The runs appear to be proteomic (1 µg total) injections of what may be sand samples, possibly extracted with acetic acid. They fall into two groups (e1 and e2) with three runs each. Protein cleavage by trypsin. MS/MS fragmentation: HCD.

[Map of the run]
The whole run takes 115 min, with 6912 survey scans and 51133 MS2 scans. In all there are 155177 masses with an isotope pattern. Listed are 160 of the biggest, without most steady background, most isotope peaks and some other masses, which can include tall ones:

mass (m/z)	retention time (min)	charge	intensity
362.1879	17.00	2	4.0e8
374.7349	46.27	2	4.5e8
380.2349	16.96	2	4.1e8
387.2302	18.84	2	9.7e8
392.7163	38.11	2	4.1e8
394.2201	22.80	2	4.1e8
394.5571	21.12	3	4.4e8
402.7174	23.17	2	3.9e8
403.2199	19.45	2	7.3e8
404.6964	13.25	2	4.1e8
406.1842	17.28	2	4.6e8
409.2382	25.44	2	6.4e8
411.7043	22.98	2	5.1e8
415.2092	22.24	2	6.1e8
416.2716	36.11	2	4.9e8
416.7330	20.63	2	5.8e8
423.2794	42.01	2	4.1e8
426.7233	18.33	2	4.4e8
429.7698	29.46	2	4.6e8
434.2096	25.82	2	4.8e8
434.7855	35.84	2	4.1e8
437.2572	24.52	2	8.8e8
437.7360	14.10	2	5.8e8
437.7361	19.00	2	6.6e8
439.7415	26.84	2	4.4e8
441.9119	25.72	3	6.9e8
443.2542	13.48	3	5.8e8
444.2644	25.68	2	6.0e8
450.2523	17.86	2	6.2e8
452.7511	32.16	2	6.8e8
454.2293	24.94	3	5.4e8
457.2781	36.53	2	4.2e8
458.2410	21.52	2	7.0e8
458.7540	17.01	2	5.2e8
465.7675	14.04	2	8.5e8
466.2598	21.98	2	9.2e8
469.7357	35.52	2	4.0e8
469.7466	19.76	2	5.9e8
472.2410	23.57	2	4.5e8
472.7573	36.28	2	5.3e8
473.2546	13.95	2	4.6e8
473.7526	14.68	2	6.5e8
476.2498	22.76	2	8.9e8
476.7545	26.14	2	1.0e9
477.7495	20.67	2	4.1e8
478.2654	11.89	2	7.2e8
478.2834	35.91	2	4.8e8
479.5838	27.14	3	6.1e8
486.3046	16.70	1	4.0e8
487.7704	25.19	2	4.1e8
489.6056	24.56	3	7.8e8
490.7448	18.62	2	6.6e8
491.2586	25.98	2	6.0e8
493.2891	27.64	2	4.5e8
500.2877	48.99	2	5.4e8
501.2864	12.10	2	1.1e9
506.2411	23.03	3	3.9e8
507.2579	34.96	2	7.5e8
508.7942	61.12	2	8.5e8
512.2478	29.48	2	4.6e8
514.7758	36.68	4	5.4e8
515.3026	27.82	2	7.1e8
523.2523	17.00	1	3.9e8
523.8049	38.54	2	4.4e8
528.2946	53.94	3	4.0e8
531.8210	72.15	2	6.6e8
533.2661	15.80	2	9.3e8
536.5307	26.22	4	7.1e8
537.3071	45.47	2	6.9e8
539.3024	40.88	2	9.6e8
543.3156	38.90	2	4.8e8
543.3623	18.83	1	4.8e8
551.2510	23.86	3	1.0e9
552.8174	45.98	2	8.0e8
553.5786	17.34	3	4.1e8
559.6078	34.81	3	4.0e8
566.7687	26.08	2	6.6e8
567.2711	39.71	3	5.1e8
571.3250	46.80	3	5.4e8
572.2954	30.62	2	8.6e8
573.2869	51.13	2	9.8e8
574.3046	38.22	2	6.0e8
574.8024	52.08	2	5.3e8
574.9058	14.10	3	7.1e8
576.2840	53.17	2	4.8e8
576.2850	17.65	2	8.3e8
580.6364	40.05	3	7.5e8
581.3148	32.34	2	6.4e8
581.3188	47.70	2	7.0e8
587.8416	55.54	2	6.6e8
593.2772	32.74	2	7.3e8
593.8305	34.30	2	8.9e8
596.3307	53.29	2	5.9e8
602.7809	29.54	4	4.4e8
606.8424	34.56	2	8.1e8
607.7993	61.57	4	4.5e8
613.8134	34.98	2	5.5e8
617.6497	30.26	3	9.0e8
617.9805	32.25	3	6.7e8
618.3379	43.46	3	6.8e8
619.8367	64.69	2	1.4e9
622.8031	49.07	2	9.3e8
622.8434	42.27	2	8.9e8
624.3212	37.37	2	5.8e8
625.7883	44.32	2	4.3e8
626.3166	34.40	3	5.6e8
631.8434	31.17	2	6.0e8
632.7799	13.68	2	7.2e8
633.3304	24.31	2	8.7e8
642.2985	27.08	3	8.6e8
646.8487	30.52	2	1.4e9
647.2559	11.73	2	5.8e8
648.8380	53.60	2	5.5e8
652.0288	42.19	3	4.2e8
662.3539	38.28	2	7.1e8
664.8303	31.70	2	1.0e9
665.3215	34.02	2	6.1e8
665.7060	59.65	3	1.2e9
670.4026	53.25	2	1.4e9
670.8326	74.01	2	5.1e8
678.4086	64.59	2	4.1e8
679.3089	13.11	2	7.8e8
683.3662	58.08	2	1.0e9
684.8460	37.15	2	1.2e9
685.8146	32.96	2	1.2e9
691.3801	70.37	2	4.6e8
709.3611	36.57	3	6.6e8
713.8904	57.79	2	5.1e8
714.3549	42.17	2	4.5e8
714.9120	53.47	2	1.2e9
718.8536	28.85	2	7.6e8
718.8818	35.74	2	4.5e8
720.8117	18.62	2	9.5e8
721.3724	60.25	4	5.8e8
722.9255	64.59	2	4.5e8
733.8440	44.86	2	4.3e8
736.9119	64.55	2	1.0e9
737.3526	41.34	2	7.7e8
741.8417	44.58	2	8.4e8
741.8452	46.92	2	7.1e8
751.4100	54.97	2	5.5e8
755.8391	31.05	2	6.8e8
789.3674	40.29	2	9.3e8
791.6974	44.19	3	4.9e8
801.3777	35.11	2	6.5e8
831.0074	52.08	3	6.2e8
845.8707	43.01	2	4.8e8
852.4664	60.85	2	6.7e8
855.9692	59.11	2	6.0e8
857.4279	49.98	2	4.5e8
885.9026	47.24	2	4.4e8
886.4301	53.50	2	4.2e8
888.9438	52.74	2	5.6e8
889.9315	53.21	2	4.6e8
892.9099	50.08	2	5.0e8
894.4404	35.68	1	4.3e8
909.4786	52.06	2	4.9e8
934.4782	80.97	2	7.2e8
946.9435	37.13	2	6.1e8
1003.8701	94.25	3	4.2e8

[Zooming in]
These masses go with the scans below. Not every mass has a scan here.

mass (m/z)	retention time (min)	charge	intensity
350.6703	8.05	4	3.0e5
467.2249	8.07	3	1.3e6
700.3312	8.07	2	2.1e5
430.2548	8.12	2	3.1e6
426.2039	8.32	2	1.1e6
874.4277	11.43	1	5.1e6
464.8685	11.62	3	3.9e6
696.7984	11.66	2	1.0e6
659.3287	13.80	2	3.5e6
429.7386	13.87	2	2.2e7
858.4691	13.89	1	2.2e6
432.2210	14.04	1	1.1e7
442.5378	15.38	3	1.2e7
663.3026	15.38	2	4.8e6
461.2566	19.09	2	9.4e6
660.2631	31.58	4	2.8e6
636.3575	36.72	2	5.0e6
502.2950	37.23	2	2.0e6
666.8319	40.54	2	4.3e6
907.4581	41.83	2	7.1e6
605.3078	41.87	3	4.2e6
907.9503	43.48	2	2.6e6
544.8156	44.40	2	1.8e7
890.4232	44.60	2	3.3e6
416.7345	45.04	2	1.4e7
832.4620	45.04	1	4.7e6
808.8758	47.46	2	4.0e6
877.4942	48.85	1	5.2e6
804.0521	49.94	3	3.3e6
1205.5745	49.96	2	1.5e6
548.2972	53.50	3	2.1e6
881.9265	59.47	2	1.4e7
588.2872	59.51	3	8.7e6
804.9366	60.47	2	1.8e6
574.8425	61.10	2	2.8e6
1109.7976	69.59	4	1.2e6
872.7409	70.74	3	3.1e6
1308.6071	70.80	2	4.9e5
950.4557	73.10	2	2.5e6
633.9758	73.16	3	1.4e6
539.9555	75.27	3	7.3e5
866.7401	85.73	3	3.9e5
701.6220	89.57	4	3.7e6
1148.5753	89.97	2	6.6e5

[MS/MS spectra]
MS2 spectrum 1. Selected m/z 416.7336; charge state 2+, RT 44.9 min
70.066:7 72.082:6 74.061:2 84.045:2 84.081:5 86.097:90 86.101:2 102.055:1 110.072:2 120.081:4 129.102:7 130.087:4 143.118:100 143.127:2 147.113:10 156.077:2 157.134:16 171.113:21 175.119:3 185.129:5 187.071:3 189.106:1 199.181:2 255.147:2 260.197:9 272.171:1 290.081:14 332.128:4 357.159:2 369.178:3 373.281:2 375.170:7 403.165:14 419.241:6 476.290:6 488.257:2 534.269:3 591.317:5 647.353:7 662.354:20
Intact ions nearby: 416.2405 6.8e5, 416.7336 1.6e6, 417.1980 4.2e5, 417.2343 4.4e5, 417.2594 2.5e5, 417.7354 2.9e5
Marked peaks:
147.113: y1 +K
260.197: y2 +I
373.281: y3 +L
476.290: y4 +C
591.317: y5 +D
662.354: y6 +A
171.113: b2 +GL
129.102: y1-H2O
130.087: y1-NH3
143.118: a2
157.134: internal LA-CO
185.129: internal LA
187.071: internal AD
290.081: internal ADC
332.128: internal DCL
403.165: internal LADC
84.081: imm. K-NH3
86.097: imm. L/I
Top candidate: GLADCLIK
Conf.: very strong, 99%

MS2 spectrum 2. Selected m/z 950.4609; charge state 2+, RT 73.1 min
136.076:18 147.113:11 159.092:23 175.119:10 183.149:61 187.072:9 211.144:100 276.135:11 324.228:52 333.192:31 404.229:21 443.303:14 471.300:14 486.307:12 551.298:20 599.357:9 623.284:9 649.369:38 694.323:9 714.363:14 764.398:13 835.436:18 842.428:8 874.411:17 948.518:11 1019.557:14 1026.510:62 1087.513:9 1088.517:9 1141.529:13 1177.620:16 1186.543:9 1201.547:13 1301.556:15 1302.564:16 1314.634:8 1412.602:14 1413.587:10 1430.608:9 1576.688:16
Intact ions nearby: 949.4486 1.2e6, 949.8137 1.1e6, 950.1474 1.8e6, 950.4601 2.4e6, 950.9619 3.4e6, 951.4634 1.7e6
Marked peaks:
147.113: y1 +K
333.192: y2 +W
404.229: y3 +A
551.298: y4 +F
714.363: y5 +Y
842.428: y7 +GA
1026.510: y9 +PS
1141.529: y10 +D
1301.556: y11 +C(cam)
1576.688: y13 +FQ
211.144: b2 +PL
324.228: b3 +L
471.300: b4 +F
599.357: b5 +Q
874.411: b7 +C(cam)D
1186.543: b11
1412.602: y12-NH3
183.149: a2
443.303: a4
276.135: internal FQ
623.284: internal PSGAYF
136.076: imm. Y
159.092: imm. W
1302.564: y11 isotope
Top candidate: PLLFQC(cam)DPSGAYFAWK
Conf.: very strong, 99%

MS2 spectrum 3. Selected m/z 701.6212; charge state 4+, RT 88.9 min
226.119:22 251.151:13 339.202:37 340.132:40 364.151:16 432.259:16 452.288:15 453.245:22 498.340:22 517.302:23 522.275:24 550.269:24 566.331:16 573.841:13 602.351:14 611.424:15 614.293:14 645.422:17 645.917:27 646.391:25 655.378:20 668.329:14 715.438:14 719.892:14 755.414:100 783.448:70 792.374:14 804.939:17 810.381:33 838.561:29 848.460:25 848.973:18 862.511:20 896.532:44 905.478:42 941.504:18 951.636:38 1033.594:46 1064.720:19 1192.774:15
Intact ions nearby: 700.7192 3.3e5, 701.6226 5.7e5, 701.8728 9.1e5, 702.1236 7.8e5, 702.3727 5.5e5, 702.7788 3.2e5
Marked peaks:
432.259: y4
646.391: y6 +TL
783.448: y7 +H
896.532: y8 +I
1033.594: y9 +H
517.302: y9(2+)
573.841: y10(2+) +I
655.378: y11(2+) +Y
719.892: y12(2+) +E
755.414: y13(2+) +A
804.939: y14(2+) +V
848.460: y15(2+) +S
905.478: y16(2+) +N
810.381: b7
340.132: b3-H2O
550.269: b5-H2O
792.374: b7-H2O
251.151: internal IH
339.202: internal PIQ
364.151: internal AEY
453.245: internal PIQN
566.331: internal PIQNI
Top candidate: EPMPIQNIANSVAEYIHIHTLGISR
Conf.: very strong, 99%

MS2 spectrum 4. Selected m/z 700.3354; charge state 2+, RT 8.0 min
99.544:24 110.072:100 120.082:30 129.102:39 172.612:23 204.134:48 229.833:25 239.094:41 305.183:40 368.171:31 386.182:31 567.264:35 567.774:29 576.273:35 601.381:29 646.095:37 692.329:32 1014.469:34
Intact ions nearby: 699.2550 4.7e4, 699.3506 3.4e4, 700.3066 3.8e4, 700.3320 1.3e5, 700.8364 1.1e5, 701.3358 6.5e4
Marked peaks:
204.134: y2 +GK
305.183: y3 +T
1014.469: y9
576.273: y10(2+) +H
386.182: b3 +FTH
129.102: y1-H2O
567.264: y10-H2O(2+)
368.171: b3-H2O
110.072: imm. H
120.082: imm. F
Top candidate: FTHTHDVEQTGK
Conf.: strong, 90%

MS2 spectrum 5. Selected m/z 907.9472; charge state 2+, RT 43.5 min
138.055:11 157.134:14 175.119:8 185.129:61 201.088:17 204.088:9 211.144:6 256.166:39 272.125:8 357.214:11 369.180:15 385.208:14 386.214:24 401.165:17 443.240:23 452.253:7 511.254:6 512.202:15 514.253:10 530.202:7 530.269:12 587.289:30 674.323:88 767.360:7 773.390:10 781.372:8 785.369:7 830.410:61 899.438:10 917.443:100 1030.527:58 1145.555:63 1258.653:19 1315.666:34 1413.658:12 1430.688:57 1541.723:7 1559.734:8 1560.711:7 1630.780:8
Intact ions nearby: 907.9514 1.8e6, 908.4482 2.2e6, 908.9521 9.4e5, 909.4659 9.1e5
Marked peaks:
175.119: y1 +R
386.214: y4 +PGG
443.240: y5 +G
530.269: y6 +S
587.289: y7 +G
674.323: y8 +S
773.390: y9 +V
830.410: y10 +G
917.443: y11 +S
1030.527: y12 +L
1145.555: y13 +D
1315.666: y15 +GL
1430.688: y16 +N(deam)
1559.734: y17 +E
1630.780: y18 +A
185.129: b2 +LA
256.166: b3 +A
385.208: b4 +E
785.369: b8
1413.658: y16-NH3
1541.723: y17-H2O
767.360: b8-H2O
157.134: a2
357.214: a4
899.438: precursor-NH3(2+)
201.088: internal AE
272.125: internal AAE
401.165: internal N(deam)GLD
Top candidate: LAAEN(deam)GLDLSGVSGSGPGGR
Conf.: very strong, 99%

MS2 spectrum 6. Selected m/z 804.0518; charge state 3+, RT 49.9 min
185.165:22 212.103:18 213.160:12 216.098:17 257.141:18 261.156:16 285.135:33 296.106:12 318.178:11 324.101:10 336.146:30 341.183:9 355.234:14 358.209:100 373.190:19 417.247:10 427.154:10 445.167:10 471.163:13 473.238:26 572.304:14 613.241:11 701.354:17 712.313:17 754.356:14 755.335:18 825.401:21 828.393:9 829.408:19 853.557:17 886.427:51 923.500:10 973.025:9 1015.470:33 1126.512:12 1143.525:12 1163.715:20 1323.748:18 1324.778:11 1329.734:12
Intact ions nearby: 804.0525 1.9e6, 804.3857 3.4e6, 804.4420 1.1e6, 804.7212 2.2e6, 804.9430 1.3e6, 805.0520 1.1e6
Marked peaks:
261.156: y2 +NK
358.209: y3 +P
473.238: y4 +D
572.304: y5 +V
701.354: y6 +E
829.408: y8 +GA
886.427: y9 +G
1015.470: y10 +E
1143.525: y11 +Q
213.160: b2 +VI
373.190: b3 +C(cam)
754.356: b6 +YFA
825.401: b7 +A
341.183: y3-NH3
1126.512: y11-NH3
185.165: a2
212.103: internal PN
216.098: internal SQ
296.106: internal C(cam)Y-CO
324.101: internal C(cam)Y
Top candidate: VIC(cam)YFAAVGASQQEGGAEVDPNK
Conf.: very strong, 99%

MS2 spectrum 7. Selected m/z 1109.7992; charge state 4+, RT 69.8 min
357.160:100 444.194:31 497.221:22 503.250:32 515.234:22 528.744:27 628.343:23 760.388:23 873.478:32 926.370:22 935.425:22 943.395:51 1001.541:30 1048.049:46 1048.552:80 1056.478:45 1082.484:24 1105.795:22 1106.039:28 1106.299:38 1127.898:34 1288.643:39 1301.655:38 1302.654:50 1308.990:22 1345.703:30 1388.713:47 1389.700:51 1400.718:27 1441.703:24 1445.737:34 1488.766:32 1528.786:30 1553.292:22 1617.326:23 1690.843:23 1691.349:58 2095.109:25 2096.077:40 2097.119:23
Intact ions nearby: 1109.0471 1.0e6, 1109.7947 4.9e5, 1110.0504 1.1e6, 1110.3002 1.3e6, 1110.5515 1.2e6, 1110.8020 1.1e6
Marked peaks:
503.250: y5
760.388: y7 +TR
873.478: y8 +L
1001.541: y9 +Q
1301.655: y11 +NW
1400.718: y12 +V
1528.786: y13 +Q
2095.109: y19
1048.049: y19(2+)
1288.643: y23(2+)
1388.713: y25(2+) +SI
1488.766: y27(2+) +SI
1617.326: y29(2+) +EQ
1690.843: y30(2+) +F
357.160: b3 +C(cam)PV
444.194: b4 +S
515.234: b5 +A
943.395: b9
1056.478: b10 +I
497.221: b5-H2O
926.370: b9-NH3
1048.552: y19(2+) isotope
1302.654: y11 isotope
1691.349: y30(2+) isotope
Top candidate: C(cam)PVSAGENQIFEQSISITENHPAGEVIQVNWQLTRPDSGK
Conf.: strong, 90%

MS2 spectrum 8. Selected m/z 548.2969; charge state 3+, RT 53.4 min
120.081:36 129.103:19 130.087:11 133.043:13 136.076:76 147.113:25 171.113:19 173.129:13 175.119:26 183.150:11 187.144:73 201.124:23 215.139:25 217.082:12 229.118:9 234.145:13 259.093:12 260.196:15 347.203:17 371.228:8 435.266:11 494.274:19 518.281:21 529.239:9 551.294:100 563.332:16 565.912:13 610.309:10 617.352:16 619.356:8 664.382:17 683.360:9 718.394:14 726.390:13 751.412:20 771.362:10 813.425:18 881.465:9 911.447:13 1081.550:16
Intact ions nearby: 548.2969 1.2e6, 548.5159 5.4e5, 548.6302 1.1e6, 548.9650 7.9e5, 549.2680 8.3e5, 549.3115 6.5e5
Marked peaks:
175.119: y1 +R
347.203: y3 +AT
494.274: y4 +F
551.294: y5 +G
664.382: y6 +L
751.412: y7 +S
911.447: y8 +C(cam)
1081.550: y10 +GL
619.356: b6
171.113: a2
120.081: imm. F
133.043: imm. C(cam)
Top candidate: TPILHGLC(cam)SLGFATR
Conf.: very strong, 98%

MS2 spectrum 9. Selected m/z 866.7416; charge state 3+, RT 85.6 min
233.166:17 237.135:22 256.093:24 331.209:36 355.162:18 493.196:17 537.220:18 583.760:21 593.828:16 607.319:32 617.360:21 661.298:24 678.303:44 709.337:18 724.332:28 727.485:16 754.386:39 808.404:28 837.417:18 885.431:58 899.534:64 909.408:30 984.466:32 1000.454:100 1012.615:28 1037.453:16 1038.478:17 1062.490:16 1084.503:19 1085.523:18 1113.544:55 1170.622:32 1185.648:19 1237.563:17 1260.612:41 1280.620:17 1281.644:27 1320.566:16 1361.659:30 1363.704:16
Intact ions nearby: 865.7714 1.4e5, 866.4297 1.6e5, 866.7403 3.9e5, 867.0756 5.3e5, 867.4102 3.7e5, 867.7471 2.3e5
Marked peaks:
331.209: y3 +GVR
607.319: y5 +FE
754.386: y6 +F
885.431: y7 +M
1000.454: y8 +D
1113.544: y9 +L
1260.612: y10 +F
1361.659: y11 +T
237.135: b2 +VH
909.408: b9
583.760: b11(2+) +QE
Top candidate: VHGLN(deam)GSNEQEATFLDMFFEGVR
Conf.: moderate, 75%
Alternative assignments: VHGLNGSN(deam)EQEATFLDMFFEGVR [very weak, 15%]

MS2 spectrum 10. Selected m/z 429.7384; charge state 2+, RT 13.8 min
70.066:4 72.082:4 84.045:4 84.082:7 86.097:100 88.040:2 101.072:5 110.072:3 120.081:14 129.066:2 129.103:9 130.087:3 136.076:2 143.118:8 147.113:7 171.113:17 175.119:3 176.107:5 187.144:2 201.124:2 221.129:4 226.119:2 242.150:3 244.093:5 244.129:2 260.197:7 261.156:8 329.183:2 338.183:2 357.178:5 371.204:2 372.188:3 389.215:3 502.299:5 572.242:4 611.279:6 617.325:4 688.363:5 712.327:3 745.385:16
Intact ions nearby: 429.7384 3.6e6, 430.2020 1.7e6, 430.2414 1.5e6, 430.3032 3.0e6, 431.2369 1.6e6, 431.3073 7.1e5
Marked peaks:
147.113: y1 +K
261.156: y2 +N
389.215: y3 +Q
502.299: y4 +L
617.325: y5 +D
688.363: y6 +A
745.385: y7 +G
171.113: b2 +LG
242.150: b3 +A
357.178: b4 +D
129.103: y1-H2O
130.087: y1-NH3
244.129: y2-NH3
371.204: y3-H2O
372.188: y3-NH3
143.118: a2
329.183: a4
129.066: internal GA
244.093: internal GAD
84.045: imm. Q-NH3
84.082: imm. K-NH3
86.097: imm. L/I
88.040: imm. D
101.072: imm. Q
Top candidate: LGADLQNK
Conf.: very strong, 99%

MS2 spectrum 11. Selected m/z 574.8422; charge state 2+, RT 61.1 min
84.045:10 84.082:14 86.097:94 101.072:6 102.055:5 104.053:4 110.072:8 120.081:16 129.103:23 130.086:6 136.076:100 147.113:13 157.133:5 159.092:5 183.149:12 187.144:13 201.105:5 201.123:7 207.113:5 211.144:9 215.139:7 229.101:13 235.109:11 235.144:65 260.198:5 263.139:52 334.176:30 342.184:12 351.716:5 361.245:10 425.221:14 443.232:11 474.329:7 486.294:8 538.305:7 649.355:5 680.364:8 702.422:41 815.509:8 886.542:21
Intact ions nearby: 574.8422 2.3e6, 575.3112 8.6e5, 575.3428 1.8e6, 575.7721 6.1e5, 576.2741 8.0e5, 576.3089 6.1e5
Marked peaks:
147.113: y1 +K
260.198: y2 +I
361.245: y3 +T
474.329: y4 +L
702.422: y6 +PM
351.716: y6(2+)
815.509: y7 +L
886.542: y8 +A
263.139: b2 +VY
334.176: b3 +A
129.103: y1-H2O
130.086: y1-NH3
235.144: a2
183.149: internal LP-CO
187.144: internal LT-CO
201.105: internal PM-CO
207.113: internal YA-CO
211.144: internal LP
215.139: internal LT
229.101: internal PM
235.109: internal YA
342.184: internal LPM
443.232: internal PMLT
84.082: imm. K-NH3
86.097: imm. L/I
104.053: imm. M
136.076: imm. Y
Top candidate: VYALPMLTIK
Conf.: very strong, 99%

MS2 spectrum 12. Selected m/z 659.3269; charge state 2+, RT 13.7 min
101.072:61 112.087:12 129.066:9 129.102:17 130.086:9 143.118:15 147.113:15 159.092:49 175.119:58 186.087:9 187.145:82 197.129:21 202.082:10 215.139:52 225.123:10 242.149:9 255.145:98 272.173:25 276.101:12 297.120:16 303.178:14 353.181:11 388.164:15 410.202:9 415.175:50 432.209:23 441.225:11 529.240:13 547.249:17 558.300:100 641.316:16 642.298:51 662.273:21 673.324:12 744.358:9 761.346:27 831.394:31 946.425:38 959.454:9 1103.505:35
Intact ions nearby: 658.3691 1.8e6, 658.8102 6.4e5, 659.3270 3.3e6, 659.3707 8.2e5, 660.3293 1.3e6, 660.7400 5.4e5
Marked peaks:
175.119: y1 +R
303.178: y2 +Q
558.300: y5 +PTG
673.324: y6 +D
744.358: y7 +A
831.394: y8 +S
959.454: y9 +Q
1103.505: y11 +GS
215.139: b2 +TL
197.129: b2-H2O
187.145: a2
101.072: imm. Q
112.087: imm. R-NH3
Top candidate: TLGSQSADPTGQR
Conf.: very strong, 99%
Likely co-fragmented peptide: ELQGQVDDEQR, charge 2, m/z 658.81; its peaks: y4 547.249, y5 662.273, y6 761.346, y8 946.425

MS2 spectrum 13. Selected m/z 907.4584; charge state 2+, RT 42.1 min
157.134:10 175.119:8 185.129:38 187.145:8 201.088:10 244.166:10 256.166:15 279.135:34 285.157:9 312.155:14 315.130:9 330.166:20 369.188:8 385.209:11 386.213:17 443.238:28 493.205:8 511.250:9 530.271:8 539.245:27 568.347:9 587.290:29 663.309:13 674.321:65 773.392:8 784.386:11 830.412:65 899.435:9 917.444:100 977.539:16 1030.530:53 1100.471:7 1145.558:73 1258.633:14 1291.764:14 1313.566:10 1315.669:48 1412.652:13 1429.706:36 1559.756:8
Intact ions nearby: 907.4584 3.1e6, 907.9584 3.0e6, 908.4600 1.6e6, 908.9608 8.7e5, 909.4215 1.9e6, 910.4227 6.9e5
Relative to scan 5, this peptide measures about 0.98 Da lighter. The peaks in common include scan 5's y7, y8, y9, y10, y11, y12, y13 and y15. Shifted by that mass: scan 5's b8 to 784.386, y16 to 1429.706.
Marked peaks:
175.119: y1 +R
386.213: y4 +PGG
443.238: y5 +G
530.271: y6 +S
587.290: y7 +G
674.321: y8 +S
773.392: y9 +V
830.412: y10 +G
917.444: y11 +S
1030.530: y12 +L
1145.558: y13 +D
1258.633: y14 +L
1315.669: y15 +G
1429.706: y16 +N
185.129: b2 +LA
256.166: b3 +A
385.209: b4 +E
784.386: b8
369.188: y4-NH3
899.435: y11-H2O
539.245: b6-NH3
157.134: a2
201.088: internal AE
285.157: internal NGL
315.130: internal AEN
Top candidate: LAAENGLDLSGVSGSGPGGR
Conf.: very strong, 99%

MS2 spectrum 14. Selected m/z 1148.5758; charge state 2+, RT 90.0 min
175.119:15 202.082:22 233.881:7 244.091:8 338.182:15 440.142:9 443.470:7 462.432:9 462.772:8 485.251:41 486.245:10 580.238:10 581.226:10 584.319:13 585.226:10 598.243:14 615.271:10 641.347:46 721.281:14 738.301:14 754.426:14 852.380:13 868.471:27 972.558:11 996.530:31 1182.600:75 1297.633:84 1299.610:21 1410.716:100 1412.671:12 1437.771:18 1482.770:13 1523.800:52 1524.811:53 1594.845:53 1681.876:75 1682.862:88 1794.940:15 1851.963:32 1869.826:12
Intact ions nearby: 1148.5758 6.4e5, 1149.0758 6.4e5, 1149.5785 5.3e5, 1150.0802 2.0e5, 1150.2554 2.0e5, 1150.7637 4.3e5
Marked peaks:
175.119: y1 +R
338.182: y2 +Y
485.251: y3 +F
584.319: y4 +V
641.347: y5 +G
754.426: y6 +L
868.471: y7 +N
996.530: y8 +Q
1182.600: y9 +W
1297.633: y10 +D
1410.716: y11 +L
1523.800: y12 +L
1594.845: y13 +A
1681.876: y14 +S
1794.940: y15 +L
1851.963: y16 +G
202.082: b2 +NS
615.271: b6
598.243: b6-NH3
244.091: internal NE
1524.811: y12 isotope
Top candidate: NSNEGLSALLDWQNLGVFYR
Conf.: very strong, 99%

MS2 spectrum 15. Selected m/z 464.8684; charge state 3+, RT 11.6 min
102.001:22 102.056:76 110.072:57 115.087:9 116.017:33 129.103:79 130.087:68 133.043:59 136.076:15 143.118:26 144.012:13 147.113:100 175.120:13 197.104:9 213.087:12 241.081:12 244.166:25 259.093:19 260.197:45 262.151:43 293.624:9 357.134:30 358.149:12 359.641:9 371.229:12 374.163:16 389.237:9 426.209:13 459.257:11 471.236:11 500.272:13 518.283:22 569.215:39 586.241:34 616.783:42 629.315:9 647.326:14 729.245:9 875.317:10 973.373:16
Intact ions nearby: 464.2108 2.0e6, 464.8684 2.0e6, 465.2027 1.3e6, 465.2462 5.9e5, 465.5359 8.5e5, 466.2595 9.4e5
Marked peaks:
147.113: y1 +K
260.197: y2 +I
389.237: y3 +E
518.283: y4 +E
647.326: y5 +E
616.783: y10(2+)
374.163: b3 +C(cam)GR
586.241: b5 +PD
293.624: b5(2+)
875.317: b7 +C(cam)E
129.103: y1-H2O
130.087: y1-NH3
371.229: y3-H2O
500.272: y4-H2O
629.315: y5-H2O
357.134: b3-NH3
569.215: b5-NH3
729.245: b6-NH3
133.043: a1
213.087: internal PD
241.081: internal EE-H2O
259.093: internal EE
426.209: internal GRPD
102.056: imm. E
Top candidate: C(cam)GRPDC(cam)EEEIK
Conf.: very strong, 99%

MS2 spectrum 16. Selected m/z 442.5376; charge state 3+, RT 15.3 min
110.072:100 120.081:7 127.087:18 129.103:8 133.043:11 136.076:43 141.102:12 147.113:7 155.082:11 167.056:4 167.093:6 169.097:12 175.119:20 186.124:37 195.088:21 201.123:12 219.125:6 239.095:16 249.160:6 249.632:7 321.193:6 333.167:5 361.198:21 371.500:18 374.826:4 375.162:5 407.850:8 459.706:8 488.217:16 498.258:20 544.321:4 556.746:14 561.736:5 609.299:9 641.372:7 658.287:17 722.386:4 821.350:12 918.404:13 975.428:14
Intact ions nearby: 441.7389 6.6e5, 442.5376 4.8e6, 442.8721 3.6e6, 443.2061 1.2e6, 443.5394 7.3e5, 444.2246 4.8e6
Marked peaks:
175.119: y1 +R
361.198: y2 +W
498.258: y3 +H
249.632: y3(2+)
658.287: y4 +C(cam)
821.350: y5 +Y
918.404: y6 +P
459.706: y6(2+)
975.428: y7 +G
488.217: y7(2+)
556.746: y8(2+) +H
371.500: y8(3+)
333.167: b3-H2O
186.124: a2
127.087: internal GP-CO
155.082: internal GP
167.093: internal HG-CO
195.088: internal HG
110.072: imm. H
133.043: imm. C(cam)
136.076: imm. Y
Top candidate: NVHGPYC(cam)HWR
Conf.: very strong, 99%

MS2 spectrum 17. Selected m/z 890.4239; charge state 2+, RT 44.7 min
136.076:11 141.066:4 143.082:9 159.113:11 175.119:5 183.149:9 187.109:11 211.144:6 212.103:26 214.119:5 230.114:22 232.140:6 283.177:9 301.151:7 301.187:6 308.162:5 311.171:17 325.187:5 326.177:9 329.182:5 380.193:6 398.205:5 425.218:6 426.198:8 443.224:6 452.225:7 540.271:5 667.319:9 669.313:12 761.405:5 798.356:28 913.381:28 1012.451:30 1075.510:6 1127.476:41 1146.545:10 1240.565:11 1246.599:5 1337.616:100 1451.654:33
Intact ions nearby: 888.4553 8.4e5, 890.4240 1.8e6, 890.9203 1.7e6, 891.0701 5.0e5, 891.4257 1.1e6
Marked peaks:
175.119: y1 +R
232.140: y2 +G
452.225: y4 +GY
667.319: y6 +SQ
798.356: y7 +M
913.381: y8 +D
1012.451: y9 +V
1127.476: y10 +D
1240.565: y11 +I
1337.616: y12 +P
669.313: y12(2+)
1451.654: y13 +N
143.082: b2 +AA
230.114: b3 +S
329.182: b4 +V
443.224: b5 +N
540.271: b6 +P
212.103: b3-H2O
311.171: b4-H2O
425.218: b5-H2O
426.198: b5-NH3
301.187: a4
159.113: internal SV-CO
183.149: internal PI-CO
187.109: internal SV
211.144: internal PI
214.119: internal VN
301.151: internal SVN
325.187: internal NPI
398.205: internal SVNP
136.076: imm. Y
Top candidate: AASVNPIDVDMSQGYGR
Conf.: very strong, 99%

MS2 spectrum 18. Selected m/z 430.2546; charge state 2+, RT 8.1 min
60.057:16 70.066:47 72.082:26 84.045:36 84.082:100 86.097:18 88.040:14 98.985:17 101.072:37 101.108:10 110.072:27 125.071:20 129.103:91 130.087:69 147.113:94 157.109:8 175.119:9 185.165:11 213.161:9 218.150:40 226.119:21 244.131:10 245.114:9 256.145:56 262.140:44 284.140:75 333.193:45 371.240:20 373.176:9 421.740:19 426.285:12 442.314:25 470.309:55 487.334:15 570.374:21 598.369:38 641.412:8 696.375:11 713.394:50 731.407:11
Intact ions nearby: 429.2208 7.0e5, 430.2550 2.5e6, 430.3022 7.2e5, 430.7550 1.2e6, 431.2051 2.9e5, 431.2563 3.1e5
Marked peaks:
147.113: y1 +K
262.140: y2 +D
371.240: b3 +RLT
470.309: b4 +V
598.369: b5 +Q
713.394: b6 +D
129.103: y1-H2O
130.087: y1-NH3
244.131: y2-H2O
245.114: y2-NH3
373.176: y3-NH3
696.375: b6-NH3
442.314: a4
570.374: a5
421.740: precursor-NH3(2+)
72.082: imm. V
84.045: imm. Q-NH3
84.082: imm. K-NH3
86.097: imm. L/I
88.040: imm. D
101.072: imm. Q
101.108: imm. K
Top candidate: RLTVQDK
Conf.: very strong, 98%

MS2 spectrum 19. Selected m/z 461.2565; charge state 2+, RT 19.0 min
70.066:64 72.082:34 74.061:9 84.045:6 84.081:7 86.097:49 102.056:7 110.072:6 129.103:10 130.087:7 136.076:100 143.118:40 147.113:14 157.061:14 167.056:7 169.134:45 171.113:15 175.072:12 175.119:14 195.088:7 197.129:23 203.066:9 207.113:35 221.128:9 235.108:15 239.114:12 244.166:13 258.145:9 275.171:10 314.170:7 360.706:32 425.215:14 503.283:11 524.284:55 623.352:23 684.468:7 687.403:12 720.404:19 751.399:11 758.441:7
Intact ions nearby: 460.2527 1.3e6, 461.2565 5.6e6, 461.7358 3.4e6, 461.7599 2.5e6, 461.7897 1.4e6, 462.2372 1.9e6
Marked peaks:
147.113: y1 +K
275.171: y2 +Q
244.166: y4(2+) +LV
687.403: y6 +AE
758.441: y7 +A
235.108: b2 +YA
129.103: y1-H2O
130.087: y1-NH3
258.145: y2-NH3
207.113: a2
314.170: internal AEL
72.082: imm. V
84.045: imm. E-H2O
84.081: imm. K-NH3
86.097: imm. L/I
102.056: imm. E
136.076: imm. Y
Top candidate: YAAELVQK
Conf.: strong, 85%
Likely co-fragmented peptide: SDPVVSYR, charge 2, m/z 461.74; its peaks: y1 175.119, b2 203.066, y3 425.215, y4 524.284, y5 623.352, y6 720.404

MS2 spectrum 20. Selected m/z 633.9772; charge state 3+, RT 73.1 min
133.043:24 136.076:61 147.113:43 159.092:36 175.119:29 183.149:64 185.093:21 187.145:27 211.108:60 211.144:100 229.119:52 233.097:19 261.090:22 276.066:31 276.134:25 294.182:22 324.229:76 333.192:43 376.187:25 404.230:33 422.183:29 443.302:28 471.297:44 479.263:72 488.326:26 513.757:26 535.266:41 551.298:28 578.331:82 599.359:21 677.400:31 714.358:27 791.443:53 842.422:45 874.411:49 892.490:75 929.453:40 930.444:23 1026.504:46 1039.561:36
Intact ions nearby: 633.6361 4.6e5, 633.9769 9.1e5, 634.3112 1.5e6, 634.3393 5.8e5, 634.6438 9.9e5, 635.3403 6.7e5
The same neutral mass as scan 2, at another charge and at about the same time. Shared peaks include that scan's b7, y1, y2, y3, y4, y5, y7 and y9.
Marked peaks:
147.113: y1 +K
333.192: y2 +W
404.230: y3 +A
551.298: y4 +F
714.358: y5 +Y
842.422: y7 +GA
929.453: y8 +S
1026.504: y9 +P
513.757: y9(2+)
211.144: b2 +PL
324.229: b3 +L
471.297: b4 +F
599.359: b5 +Q
874.411: b7 +C(cam)D
183.149: a2
443.302: a4
185.093: internal PS
276.066: internal C(cam)D
276.134: internal FQ
133.043: imm. C(cam)
136.076: imm. Y
159.092: imm. W
Top candidate: PLLFQC(cam)DPSGAYFAWK
Conf.: very strong, 99%

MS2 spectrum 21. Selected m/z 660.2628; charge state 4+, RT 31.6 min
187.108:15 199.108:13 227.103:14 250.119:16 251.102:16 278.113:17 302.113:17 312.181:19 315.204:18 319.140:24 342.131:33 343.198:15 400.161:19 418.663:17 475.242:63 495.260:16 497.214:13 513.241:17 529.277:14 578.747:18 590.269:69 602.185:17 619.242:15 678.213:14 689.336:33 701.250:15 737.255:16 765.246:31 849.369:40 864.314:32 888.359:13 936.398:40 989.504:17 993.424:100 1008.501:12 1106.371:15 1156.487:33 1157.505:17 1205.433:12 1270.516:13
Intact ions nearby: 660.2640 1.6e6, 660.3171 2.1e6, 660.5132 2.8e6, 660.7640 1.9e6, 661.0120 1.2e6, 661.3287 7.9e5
Marked peaks:
312.181: y2 +HR
475.242: y3 +Y
590.269: y4 +D
689.336: y5 +V
849.369: y6 +C(cam)
936.398: y7 +S
993.424: y8 +G
497.214: y8(2+)
1156.487: y9 +Y
578.747: y9(2+)
1270.516: y10 +N
187.108: b2 +VS
701.250: b6
864.314: b7 +Y
1205.433: b10 +PED
319.140: a3
199.108: internal PE-CO
227.103: internal PE
250.119: internal YN-CO
278.113: internal YN
342.131: internal PED
Top candidate: VSC(cam)GHC(cam)YPEDYNYGSC(cam)VDYHR
Conf.: very strong, 99%

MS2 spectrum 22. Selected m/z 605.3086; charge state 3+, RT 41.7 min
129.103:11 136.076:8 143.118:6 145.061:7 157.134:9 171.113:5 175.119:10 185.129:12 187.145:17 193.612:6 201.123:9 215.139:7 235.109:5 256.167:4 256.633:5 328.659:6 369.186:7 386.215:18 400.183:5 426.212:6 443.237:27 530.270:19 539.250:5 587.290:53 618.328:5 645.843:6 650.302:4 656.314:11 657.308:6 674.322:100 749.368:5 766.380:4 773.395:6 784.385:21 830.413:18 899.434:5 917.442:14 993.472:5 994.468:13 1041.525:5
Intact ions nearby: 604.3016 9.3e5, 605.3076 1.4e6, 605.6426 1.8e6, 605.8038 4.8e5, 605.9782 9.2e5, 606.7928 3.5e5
The same neutral mass as scan 13, in a different charge state and at about the same time. The peaks in common include that scan's y4, y5, y6, y7, y8, y9, y10 and y11.
Marked peaks:
175.119: y1 +R
386.215: y4 +PGG
193.612: y4(2+)
443.237: y5 +G
530.270: y6 +S
587.290: y7 +G
674.322: y8 +S
773.395: y9 +V
830.413: y10 +G
917.442: y11 +S
185.129: b2 +LA
256.167: b3 +A
784.385: b8
1041.525: b11 +LSG
369.186: y4-NH3
426.212: y5-NH3
256.633: y6-H2O(2+)
656.314: y8-H2O
328.659: y8-H2O(2+)
899.434: y11-H2O
539.250: b6-NH3
766.380: b8-H2O
157.134: a2
143.118: internal GL-CO
145.061: internal SG
171.113: internal GL
201.123: internal LS
400.183: internal NGLD
Top candidate: LAAENGLDLSGVSGSGPGGR
Conf.: very strong, 99%

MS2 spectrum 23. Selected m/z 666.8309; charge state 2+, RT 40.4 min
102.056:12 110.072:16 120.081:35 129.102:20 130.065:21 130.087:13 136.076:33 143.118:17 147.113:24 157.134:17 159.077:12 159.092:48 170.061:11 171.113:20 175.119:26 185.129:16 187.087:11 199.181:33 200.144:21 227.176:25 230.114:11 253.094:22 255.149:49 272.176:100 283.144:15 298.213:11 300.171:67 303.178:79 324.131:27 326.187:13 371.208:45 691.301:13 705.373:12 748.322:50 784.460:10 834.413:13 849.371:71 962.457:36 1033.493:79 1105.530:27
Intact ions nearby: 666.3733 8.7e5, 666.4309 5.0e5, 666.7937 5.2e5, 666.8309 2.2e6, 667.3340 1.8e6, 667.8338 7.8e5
Marked peaks:
175.119: y1 +R
303.178: y2 +Q
691.301: y6
748.322: y7 +G
849.371: y8 +T
962.457: y9 +L
1033.493: y10 +A
300.171: b2 +WL
371.208: b3 +A
272.176: a2
157.134: internal LA-CO
159.077: internal TG
185.129: internal LA
298.213: internal LAL
102.056: imm. E
159.092: imm. W
Top candidate: WLALTGGSEDQR
Conf.: very strong, 99%

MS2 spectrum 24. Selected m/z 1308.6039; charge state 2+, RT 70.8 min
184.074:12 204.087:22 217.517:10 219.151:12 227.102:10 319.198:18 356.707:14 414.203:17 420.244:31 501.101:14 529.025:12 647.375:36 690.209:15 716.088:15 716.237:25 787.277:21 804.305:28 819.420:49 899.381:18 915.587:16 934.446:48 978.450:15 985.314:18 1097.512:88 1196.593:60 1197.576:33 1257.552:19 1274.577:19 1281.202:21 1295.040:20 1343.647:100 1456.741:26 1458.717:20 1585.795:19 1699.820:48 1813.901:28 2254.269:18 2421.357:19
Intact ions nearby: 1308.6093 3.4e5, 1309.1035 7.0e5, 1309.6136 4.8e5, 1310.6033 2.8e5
Marked peaks:
319.198: y3 +TAK
420.244: y4 +T
647.375: y6 +NL
819.420: y8 +GD
934.446: y9 +D
1097.512: y10 +Y
1196.593: y11 +V
1343.647: y12 +F
1456.741: y13 +I
1699.820: y15 +DQ
804.305: b8
716.237: b7-NH3
787.277: b8-NH3
899.381: b9-H2O
Top candidate: TSDAEDNALDQIFVYDGDNLTTAK
Conf.: strong, 90%

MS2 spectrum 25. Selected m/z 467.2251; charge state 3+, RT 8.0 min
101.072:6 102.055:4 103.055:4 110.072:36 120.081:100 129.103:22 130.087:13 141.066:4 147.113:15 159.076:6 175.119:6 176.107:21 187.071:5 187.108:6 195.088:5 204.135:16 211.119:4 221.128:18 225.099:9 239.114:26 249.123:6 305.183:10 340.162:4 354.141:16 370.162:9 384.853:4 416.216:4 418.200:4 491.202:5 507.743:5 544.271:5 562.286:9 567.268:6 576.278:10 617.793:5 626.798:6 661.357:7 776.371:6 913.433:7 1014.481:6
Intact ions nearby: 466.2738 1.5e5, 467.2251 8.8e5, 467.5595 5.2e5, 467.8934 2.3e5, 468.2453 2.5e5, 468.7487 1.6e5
The same neutral mass as scan 4, at another charge and at about the same time. Recurring here: that scan's y2, y3, y9 and y10(2+).
Marked peaks:
147.113: y1 +K
204.135: y2 +G
305.183: y3 +T
562.286: y5 +EQ
661.357: y6 +V
776.371: y7 +D
913.433: y8 +H
1014.481: y9 +T
507.743: y9(2+)
576.278: y10(2+) +H
626.798: y11(2+) +T
418.200: y11(3+)
249.123: b2 +FT
370.162: b6(2+)
129.103: y1-H2O
130.087: y1-NH3
187.108: y2-NH3
416.216: y4-NH3
544.271: y5-H2O
567.268: y10-H2O(2+)
617.793: y11-H2O(2+)
221.128: a2
141.066: internal TG-H2O
159.076: internal TG
211.119: internal TH-CO
239.114: internal TH
340.162: internal THT
354.141: internal THD
491.202: internal HTHD
101.072: imm. Q
102.055: imm. E
110.072: imm. H
120.081: imm. F
Top candidate: FTHTHDVEQTGK
Conf.: very strong, 99%

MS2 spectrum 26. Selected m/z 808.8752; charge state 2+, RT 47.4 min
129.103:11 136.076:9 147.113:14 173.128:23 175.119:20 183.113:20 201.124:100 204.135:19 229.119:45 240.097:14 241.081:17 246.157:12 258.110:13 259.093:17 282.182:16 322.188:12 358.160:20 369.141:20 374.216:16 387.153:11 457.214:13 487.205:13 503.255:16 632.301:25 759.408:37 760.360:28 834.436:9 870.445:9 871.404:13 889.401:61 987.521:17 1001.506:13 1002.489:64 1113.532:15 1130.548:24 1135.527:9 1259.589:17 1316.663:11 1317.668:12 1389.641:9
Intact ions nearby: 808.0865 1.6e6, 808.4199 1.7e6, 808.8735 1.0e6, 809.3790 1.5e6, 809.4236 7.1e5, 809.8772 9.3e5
Marked peaks:
175.119: y1 +R
246.157: y2 +A
374.216: y3 +Q
503.255: y4 +E
632.301: y5 +E
760.360: y6 +Q
889.401: y7 +E
1002.489: y8 +L
1130.548: y9 +Q
1259.589: y10 +E
229.119: b2 +DL
358.160: b3 +E
487.205: b4 +E
201.124: a2
240.097: internal EQ-H2O
241.081: internal EE-H2O
258.110: internal EQ
259.093: internal EE
369.141: internal EEQ-H2O
387.153: internal EEQ
Top candidate: DLEEQLEQEEQAR
Conf.: very strong, 99%

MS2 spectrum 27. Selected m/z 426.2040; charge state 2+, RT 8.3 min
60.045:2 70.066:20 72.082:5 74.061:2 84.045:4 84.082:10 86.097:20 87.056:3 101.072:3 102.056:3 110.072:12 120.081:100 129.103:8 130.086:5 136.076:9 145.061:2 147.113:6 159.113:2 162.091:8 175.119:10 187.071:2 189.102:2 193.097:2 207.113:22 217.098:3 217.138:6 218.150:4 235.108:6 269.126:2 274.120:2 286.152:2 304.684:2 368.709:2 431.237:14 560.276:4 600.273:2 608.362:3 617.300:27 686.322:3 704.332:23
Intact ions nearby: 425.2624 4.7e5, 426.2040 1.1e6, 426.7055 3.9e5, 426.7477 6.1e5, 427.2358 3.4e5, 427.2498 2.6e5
Marked peaks:
175.119: y1 +R
431.237: y4 +GAQ
560.276: y5 +E
617.300: y6 +G
704.332: y7 +S
235.108: b2 +FS
286.152: y2-NH3
600.273: y6-NH3
686.322: y7-H2O
217.098: b2-H2O
274.120: b3-H2O
207.113: a2
145.061: internal SG
187.071: internal GE
60.045: imm. S
84.045: imm. E-H2O
101.072: imm. Q
102.056: imm. E
120.081: imm. F
Top candidate: FSGEGAQR
Conf.: very strong, 99%

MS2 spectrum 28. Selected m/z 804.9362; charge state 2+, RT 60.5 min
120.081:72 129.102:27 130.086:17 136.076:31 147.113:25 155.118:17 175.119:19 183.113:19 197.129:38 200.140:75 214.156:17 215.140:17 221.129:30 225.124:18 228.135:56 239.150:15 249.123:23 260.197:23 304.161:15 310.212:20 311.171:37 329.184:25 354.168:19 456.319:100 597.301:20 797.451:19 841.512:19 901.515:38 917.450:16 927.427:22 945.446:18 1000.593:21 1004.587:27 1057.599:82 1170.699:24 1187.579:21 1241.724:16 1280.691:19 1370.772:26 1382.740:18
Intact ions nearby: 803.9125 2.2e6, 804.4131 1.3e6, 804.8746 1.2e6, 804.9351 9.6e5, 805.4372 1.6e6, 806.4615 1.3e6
Marked peaks:
147.113: y1 +K
260.197: y2 +I
456.319: y4 +PV
841.512: y8
1004.587: y9 +Y
1280.691: y11 +FE
228.135: b2 +NL
329.184: b3 +T
129.102: y1-H2O
130.086: y1-NH3
311.171: b3-H2O
200.140: a2
197.129: internal PV
215.140: internal LT
221.129: internal TF-CO
249.123: internal TF
310.212: internal LPV
120.081: imm. F
136.076: imm. Y
Top candidate: NLTFEYNTGLPVIK
Conf.: very strong, 99%

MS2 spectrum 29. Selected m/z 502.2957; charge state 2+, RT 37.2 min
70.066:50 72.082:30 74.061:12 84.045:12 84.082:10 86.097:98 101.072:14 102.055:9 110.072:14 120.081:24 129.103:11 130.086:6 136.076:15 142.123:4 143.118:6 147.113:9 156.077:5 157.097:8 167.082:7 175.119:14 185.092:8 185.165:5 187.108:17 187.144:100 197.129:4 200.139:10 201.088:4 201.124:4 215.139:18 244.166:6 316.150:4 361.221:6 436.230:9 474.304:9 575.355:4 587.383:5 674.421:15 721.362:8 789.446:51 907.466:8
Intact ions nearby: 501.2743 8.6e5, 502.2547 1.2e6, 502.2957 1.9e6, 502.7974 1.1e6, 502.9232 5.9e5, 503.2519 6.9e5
Marked peaks:
175.119: y1 +R
361.221: y3 +VS
474.304: y4 +I
587.383: y5 +L
674.421: y6 +S
789.446: y7 +D
215.139: b2 +TI
197.129: b2-H2O
74.061: a1
187.144: a2
187.108: internal VS
201.124: internal SL
316.150: internal IDS
72.082: imm. V
86.097: imm. L/I
Top candidate: TIDSLIVSR
Conf.: very strong, 99%

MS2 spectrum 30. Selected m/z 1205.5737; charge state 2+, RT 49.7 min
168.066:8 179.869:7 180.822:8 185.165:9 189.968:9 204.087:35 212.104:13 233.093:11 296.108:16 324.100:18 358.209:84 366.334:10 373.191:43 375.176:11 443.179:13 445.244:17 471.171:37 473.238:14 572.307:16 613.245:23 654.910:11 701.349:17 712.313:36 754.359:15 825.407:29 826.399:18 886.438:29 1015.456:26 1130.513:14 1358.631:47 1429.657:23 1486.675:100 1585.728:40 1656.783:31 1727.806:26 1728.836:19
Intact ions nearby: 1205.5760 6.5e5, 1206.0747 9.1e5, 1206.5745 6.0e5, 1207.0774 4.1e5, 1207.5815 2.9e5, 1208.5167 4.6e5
Same neutral mass as scan 6, in a different charge state and at about the same time. The peaks in common include that scan's b6, b7, y3, y4, y5, y6, y9 and y10.
Marked peaks:
358.209: y3 +PNK
473.238: y4 +D
572.307: y5 +V
701.349: y6 +E
886.438: y9 +GGA
1015.456: y10 +E
1358.631: y13 +SQQ
1429.657: y14 +A
1486.675: y15 +G
1585.728: y16 +V
1656.783: y17 +A
1727.806: y18 +A
373.191: b3 +VIC(cam)
754.359: b6 +YFA
825.407: b7 +A
185.165: a2
212.104: internal PN
296.108: internal C(cam)Y-CO
324.100: internal C(cam)Y
471.171: internal C(cam)YF
Top candidate: VIC(cam)YFAAVGASQQEGGAEVDPNK
Conf.: very strong, 99%

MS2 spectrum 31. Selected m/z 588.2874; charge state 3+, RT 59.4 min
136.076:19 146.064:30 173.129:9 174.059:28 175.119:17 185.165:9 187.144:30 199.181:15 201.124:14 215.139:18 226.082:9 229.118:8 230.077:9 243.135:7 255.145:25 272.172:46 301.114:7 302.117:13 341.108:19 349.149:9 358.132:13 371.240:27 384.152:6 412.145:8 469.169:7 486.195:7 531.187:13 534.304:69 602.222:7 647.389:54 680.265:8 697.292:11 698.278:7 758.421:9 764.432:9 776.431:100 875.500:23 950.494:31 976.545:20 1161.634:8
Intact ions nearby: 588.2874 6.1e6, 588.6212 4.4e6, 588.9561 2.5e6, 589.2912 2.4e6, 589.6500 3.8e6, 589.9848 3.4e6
Marked peaks:
175.119: y1 +R
272.172: y2 +P
371.240: y3 +V
534.304: y4 +Y
647.389: y5 +L
776.431: y6 +E
875.500: y7 +V
976.545: y8 +T
1161.634: y10 +GQ
174.059: b1 +(ac)-M
302.117: b2 +Q
531.187: b4 +ND
602.222: b5 +A
255.145: y2-NH3
758.421: y6-H2O
146.064: a1
173.129: internal TV-CO
201.124: internal TV
215.139: internal EL-CO
229.118: internal VE
230.077: internal ND
243.135: internal EL
301.114: internal NDA
136.076: imm. Y
Top candidate: (ac)-MQNDAGQTVELYVPR
Conf.: very strong, 99%

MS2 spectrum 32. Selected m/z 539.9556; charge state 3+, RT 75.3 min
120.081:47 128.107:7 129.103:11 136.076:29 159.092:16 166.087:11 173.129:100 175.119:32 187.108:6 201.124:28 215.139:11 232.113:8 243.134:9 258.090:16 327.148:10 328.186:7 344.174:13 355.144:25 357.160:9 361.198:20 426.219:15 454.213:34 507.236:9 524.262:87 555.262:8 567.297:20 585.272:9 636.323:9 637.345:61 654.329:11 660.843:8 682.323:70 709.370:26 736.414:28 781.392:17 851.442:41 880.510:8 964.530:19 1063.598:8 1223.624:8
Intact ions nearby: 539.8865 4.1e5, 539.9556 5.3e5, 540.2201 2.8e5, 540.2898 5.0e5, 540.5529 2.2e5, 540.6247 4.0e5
Marked peaks:
175.119: y1 +R
361.198: y2 +W
524.262: y3 +Y
637.345: y4 +I
736.414: y5 +V
851.442: y6 +D
964.530: y7 +L
1063.598: y8 +V
1223.624: y9 +C(cam)
660.843: y10(2+) +P
709.370: y11(2+) +P
201.124: b2 +TV
555.262: b5 +PPC(cam)
654.329: b6 +V
344.174: y2-NH3
507.236: y3-NH3
636.323: b6-H2O
173.129: a2
258.090: internal PC(cam)
328.186: internal VLD
355.144: internal PPC(cam)
357.160: internal PC(cam)V
454.213: internal VPPC(cam)
567.297: internal PPC(cam)VL
585.272: internal PC(cam)VLD
682.323: internal PPC(cam)VLD
136.076: imm. Y
159.092: imm. W
Top candidate: TVPPC(cam)VLDVIYWR
Conf.: very strong, 99%

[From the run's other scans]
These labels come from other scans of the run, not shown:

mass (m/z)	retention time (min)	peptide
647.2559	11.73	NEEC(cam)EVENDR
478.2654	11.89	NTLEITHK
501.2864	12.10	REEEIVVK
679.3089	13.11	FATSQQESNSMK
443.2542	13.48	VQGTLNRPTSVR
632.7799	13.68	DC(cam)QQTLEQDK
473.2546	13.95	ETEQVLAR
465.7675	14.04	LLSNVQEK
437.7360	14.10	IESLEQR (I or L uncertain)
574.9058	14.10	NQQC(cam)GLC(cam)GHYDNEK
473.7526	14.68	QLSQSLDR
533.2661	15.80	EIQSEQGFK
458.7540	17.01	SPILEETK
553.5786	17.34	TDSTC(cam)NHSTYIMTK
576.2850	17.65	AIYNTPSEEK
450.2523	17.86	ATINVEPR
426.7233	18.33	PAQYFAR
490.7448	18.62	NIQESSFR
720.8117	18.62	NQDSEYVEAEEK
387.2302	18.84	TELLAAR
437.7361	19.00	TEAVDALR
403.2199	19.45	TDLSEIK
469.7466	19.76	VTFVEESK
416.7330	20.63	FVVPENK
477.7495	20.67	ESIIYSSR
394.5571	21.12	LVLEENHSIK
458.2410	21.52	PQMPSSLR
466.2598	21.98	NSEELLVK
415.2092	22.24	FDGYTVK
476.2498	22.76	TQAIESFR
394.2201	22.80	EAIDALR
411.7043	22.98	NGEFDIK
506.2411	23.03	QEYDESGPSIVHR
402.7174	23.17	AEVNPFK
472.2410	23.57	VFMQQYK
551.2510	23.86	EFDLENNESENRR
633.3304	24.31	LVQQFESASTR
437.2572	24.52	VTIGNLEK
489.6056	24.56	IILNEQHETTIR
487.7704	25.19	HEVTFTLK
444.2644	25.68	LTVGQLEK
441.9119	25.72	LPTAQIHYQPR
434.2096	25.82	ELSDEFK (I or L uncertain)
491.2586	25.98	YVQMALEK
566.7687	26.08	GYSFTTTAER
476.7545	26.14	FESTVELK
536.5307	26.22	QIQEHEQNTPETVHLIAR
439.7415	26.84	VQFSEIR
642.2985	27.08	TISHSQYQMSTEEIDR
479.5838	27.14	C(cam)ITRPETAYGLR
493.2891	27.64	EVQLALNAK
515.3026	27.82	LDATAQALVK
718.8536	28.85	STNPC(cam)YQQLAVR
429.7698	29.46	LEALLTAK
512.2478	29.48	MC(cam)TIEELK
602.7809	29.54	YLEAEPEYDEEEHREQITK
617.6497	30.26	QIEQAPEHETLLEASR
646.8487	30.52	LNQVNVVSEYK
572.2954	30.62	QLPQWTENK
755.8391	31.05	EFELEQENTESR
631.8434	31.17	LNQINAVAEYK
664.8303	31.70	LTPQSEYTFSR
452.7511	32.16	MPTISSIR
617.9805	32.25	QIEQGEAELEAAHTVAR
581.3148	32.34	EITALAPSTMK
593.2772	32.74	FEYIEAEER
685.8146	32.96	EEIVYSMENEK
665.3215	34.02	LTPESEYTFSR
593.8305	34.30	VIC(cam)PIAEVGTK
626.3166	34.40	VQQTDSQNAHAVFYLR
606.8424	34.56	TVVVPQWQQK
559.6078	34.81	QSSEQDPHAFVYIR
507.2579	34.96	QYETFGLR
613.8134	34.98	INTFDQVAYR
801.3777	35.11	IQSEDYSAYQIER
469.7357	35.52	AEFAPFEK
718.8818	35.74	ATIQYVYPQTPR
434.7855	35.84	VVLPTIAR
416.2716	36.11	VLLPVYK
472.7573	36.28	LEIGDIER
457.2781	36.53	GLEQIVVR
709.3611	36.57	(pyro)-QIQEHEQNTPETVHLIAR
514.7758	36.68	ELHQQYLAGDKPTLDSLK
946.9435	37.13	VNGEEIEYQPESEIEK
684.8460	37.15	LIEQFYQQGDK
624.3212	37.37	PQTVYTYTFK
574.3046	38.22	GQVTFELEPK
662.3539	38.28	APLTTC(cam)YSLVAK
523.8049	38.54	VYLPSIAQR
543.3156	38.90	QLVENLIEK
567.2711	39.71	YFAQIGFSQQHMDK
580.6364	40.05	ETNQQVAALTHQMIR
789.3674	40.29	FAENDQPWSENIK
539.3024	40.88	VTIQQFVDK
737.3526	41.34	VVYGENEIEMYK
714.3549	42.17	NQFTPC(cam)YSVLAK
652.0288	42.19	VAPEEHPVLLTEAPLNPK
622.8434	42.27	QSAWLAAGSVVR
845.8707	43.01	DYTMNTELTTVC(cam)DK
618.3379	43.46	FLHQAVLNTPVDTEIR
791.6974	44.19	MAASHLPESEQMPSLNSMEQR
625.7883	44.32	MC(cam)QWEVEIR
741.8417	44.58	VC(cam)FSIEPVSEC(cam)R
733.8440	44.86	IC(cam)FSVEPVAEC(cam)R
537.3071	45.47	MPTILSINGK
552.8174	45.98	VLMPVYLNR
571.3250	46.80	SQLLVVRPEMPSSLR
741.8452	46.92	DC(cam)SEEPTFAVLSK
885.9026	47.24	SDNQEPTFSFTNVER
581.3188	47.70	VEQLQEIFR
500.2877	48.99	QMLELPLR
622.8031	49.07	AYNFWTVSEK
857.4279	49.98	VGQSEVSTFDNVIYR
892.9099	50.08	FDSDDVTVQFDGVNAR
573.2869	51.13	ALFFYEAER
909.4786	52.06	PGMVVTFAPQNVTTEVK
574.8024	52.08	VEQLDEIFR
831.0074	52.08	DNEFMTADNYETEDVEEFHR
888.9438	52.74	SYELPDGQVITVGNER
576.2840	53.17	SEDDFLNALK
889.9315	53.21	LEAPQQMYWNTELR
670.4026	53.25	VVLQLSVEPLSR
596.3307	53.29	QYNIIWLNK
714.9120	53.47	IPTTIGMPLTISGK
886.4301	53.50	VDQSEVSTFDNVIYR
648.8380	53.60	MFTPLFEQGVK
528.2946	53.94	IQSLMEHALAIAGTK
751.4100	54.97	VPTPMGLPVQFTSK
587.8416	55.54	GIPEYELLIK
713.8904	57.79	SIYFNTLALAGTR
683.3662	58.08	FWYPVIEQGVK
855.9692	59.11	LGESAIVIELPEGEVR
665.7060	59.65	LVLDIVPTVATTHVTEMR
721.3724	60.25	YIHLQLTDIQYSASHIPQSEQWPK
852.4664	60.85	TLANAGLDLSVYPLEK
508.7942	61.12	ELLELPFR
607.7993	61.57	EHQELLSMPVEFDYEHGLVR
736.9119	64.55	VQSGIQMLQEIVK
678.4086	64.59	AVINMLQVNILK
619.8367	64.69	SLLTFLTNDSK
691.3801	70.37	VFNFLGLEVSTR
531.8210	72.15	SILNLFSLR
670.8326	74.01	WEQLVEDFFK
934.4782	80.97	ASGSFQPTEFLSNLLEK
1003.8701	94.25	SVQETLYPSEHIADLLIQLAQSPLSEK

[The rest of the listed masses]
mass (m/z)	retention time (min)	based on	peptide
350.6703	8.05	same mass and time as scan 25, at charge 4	FTHTHDVEQTGK
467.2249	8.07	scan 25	FTHTHDVEQTGK
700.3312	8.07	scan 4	FTHTHDVEQTGK
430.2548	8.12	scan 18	RLTVQDK
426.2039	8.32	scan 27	FSGEGAQR
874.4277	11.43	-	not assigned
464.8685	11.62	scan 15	C(cam)GRPDC(cam)EEEIK
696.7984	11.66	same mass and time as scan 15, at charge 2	C(cam)GRPDC(cam)EEEIK
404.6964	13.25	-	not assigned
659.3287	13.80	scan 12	TLGSQSADPTGQR
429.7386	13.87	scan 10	LGADLQNK
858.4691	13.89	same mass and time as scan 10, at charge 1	LGADLQNK
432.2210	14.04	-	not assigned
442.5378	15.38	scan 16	NVHGPYC(cam)HWR
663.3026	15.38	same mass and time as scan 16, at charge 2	NVHGPYC(cam)HWR
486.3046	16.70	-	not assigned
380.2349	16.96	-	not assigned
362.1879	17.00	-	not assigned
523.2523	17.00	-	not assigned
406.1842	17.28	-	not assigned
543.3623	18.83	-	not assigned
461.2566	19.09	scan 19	YAAELVQK
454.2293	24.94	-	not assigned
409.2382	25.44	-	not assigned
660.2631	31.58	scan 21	VSC(cam)GHC(cam)YPEDYNYGSC(cam)VDYHR
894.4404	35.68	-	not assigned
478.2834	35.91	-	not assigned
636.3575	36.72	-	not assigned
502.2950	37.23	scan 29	TIDSLIVSR
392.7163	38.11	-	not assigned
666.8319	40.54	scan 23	WLALTGGSEDQR
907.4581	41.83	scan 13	LAAENGLDLSGVSGSGPGGR
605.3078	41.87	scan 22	LAAENGLDLSGVSGSGPGGR
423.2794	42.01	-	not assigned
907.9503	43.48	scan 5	LAAEN(deam)GLDLSGVSGSGPGGR
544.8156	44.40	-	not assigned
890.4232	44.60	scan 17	AASVNPIDVDMSQGYGR
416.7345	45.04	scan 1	GLADCLIK
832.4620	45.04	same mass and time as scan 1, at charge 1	GLADCLIK
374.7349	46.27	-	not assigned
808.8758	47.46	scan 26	DLEEQLEQEEQAR
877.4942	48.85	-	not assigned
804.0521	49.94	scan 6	VIC(cam)YFAAVGASQQEGGAEVDPNK
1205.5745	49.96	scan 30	VIC(cam)YFAAVGASQQEGGAEVDPNK
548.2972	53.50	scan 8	TPILHGLC(cam)SLGFATR
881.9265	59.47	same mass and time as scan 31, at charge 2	(ac)-MQNDAGQTVELYVPR
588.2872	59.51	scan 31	(ac)-MQNDAGQTVELYVPR
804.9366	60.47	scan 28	NLTFEYNTGLPVIK
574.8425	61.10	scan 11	VYALPMLTIK
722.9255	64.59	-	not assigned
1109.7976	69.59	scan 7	C(cam)PVSAGENQIFEQSISITENHPAGEVIQVNWQLTRPDSGK
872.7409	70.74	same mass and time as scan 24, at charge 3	TSDAEDNALDQIFVYDGDNLTTAK
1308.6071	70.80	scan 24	TSDAEDNALDQIFVYDGDNLTTAK
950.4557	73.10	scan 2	PLLFQC(cam)DPSGAYFAWK
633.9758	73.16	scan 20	PLLFQC(cam)DPSGAYFAWK
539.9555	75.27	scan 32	TVPPC(cam)VLDVIYWR
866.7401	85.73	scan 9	VHGLN(deam)GSNEQEATFLDMFFEGVR (site uncertain)
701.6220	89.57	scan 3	EPMPIQNIANSVAEYIHIHTLGISR
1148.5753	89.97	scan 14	NSNEGLSALLDWQNLGVFYR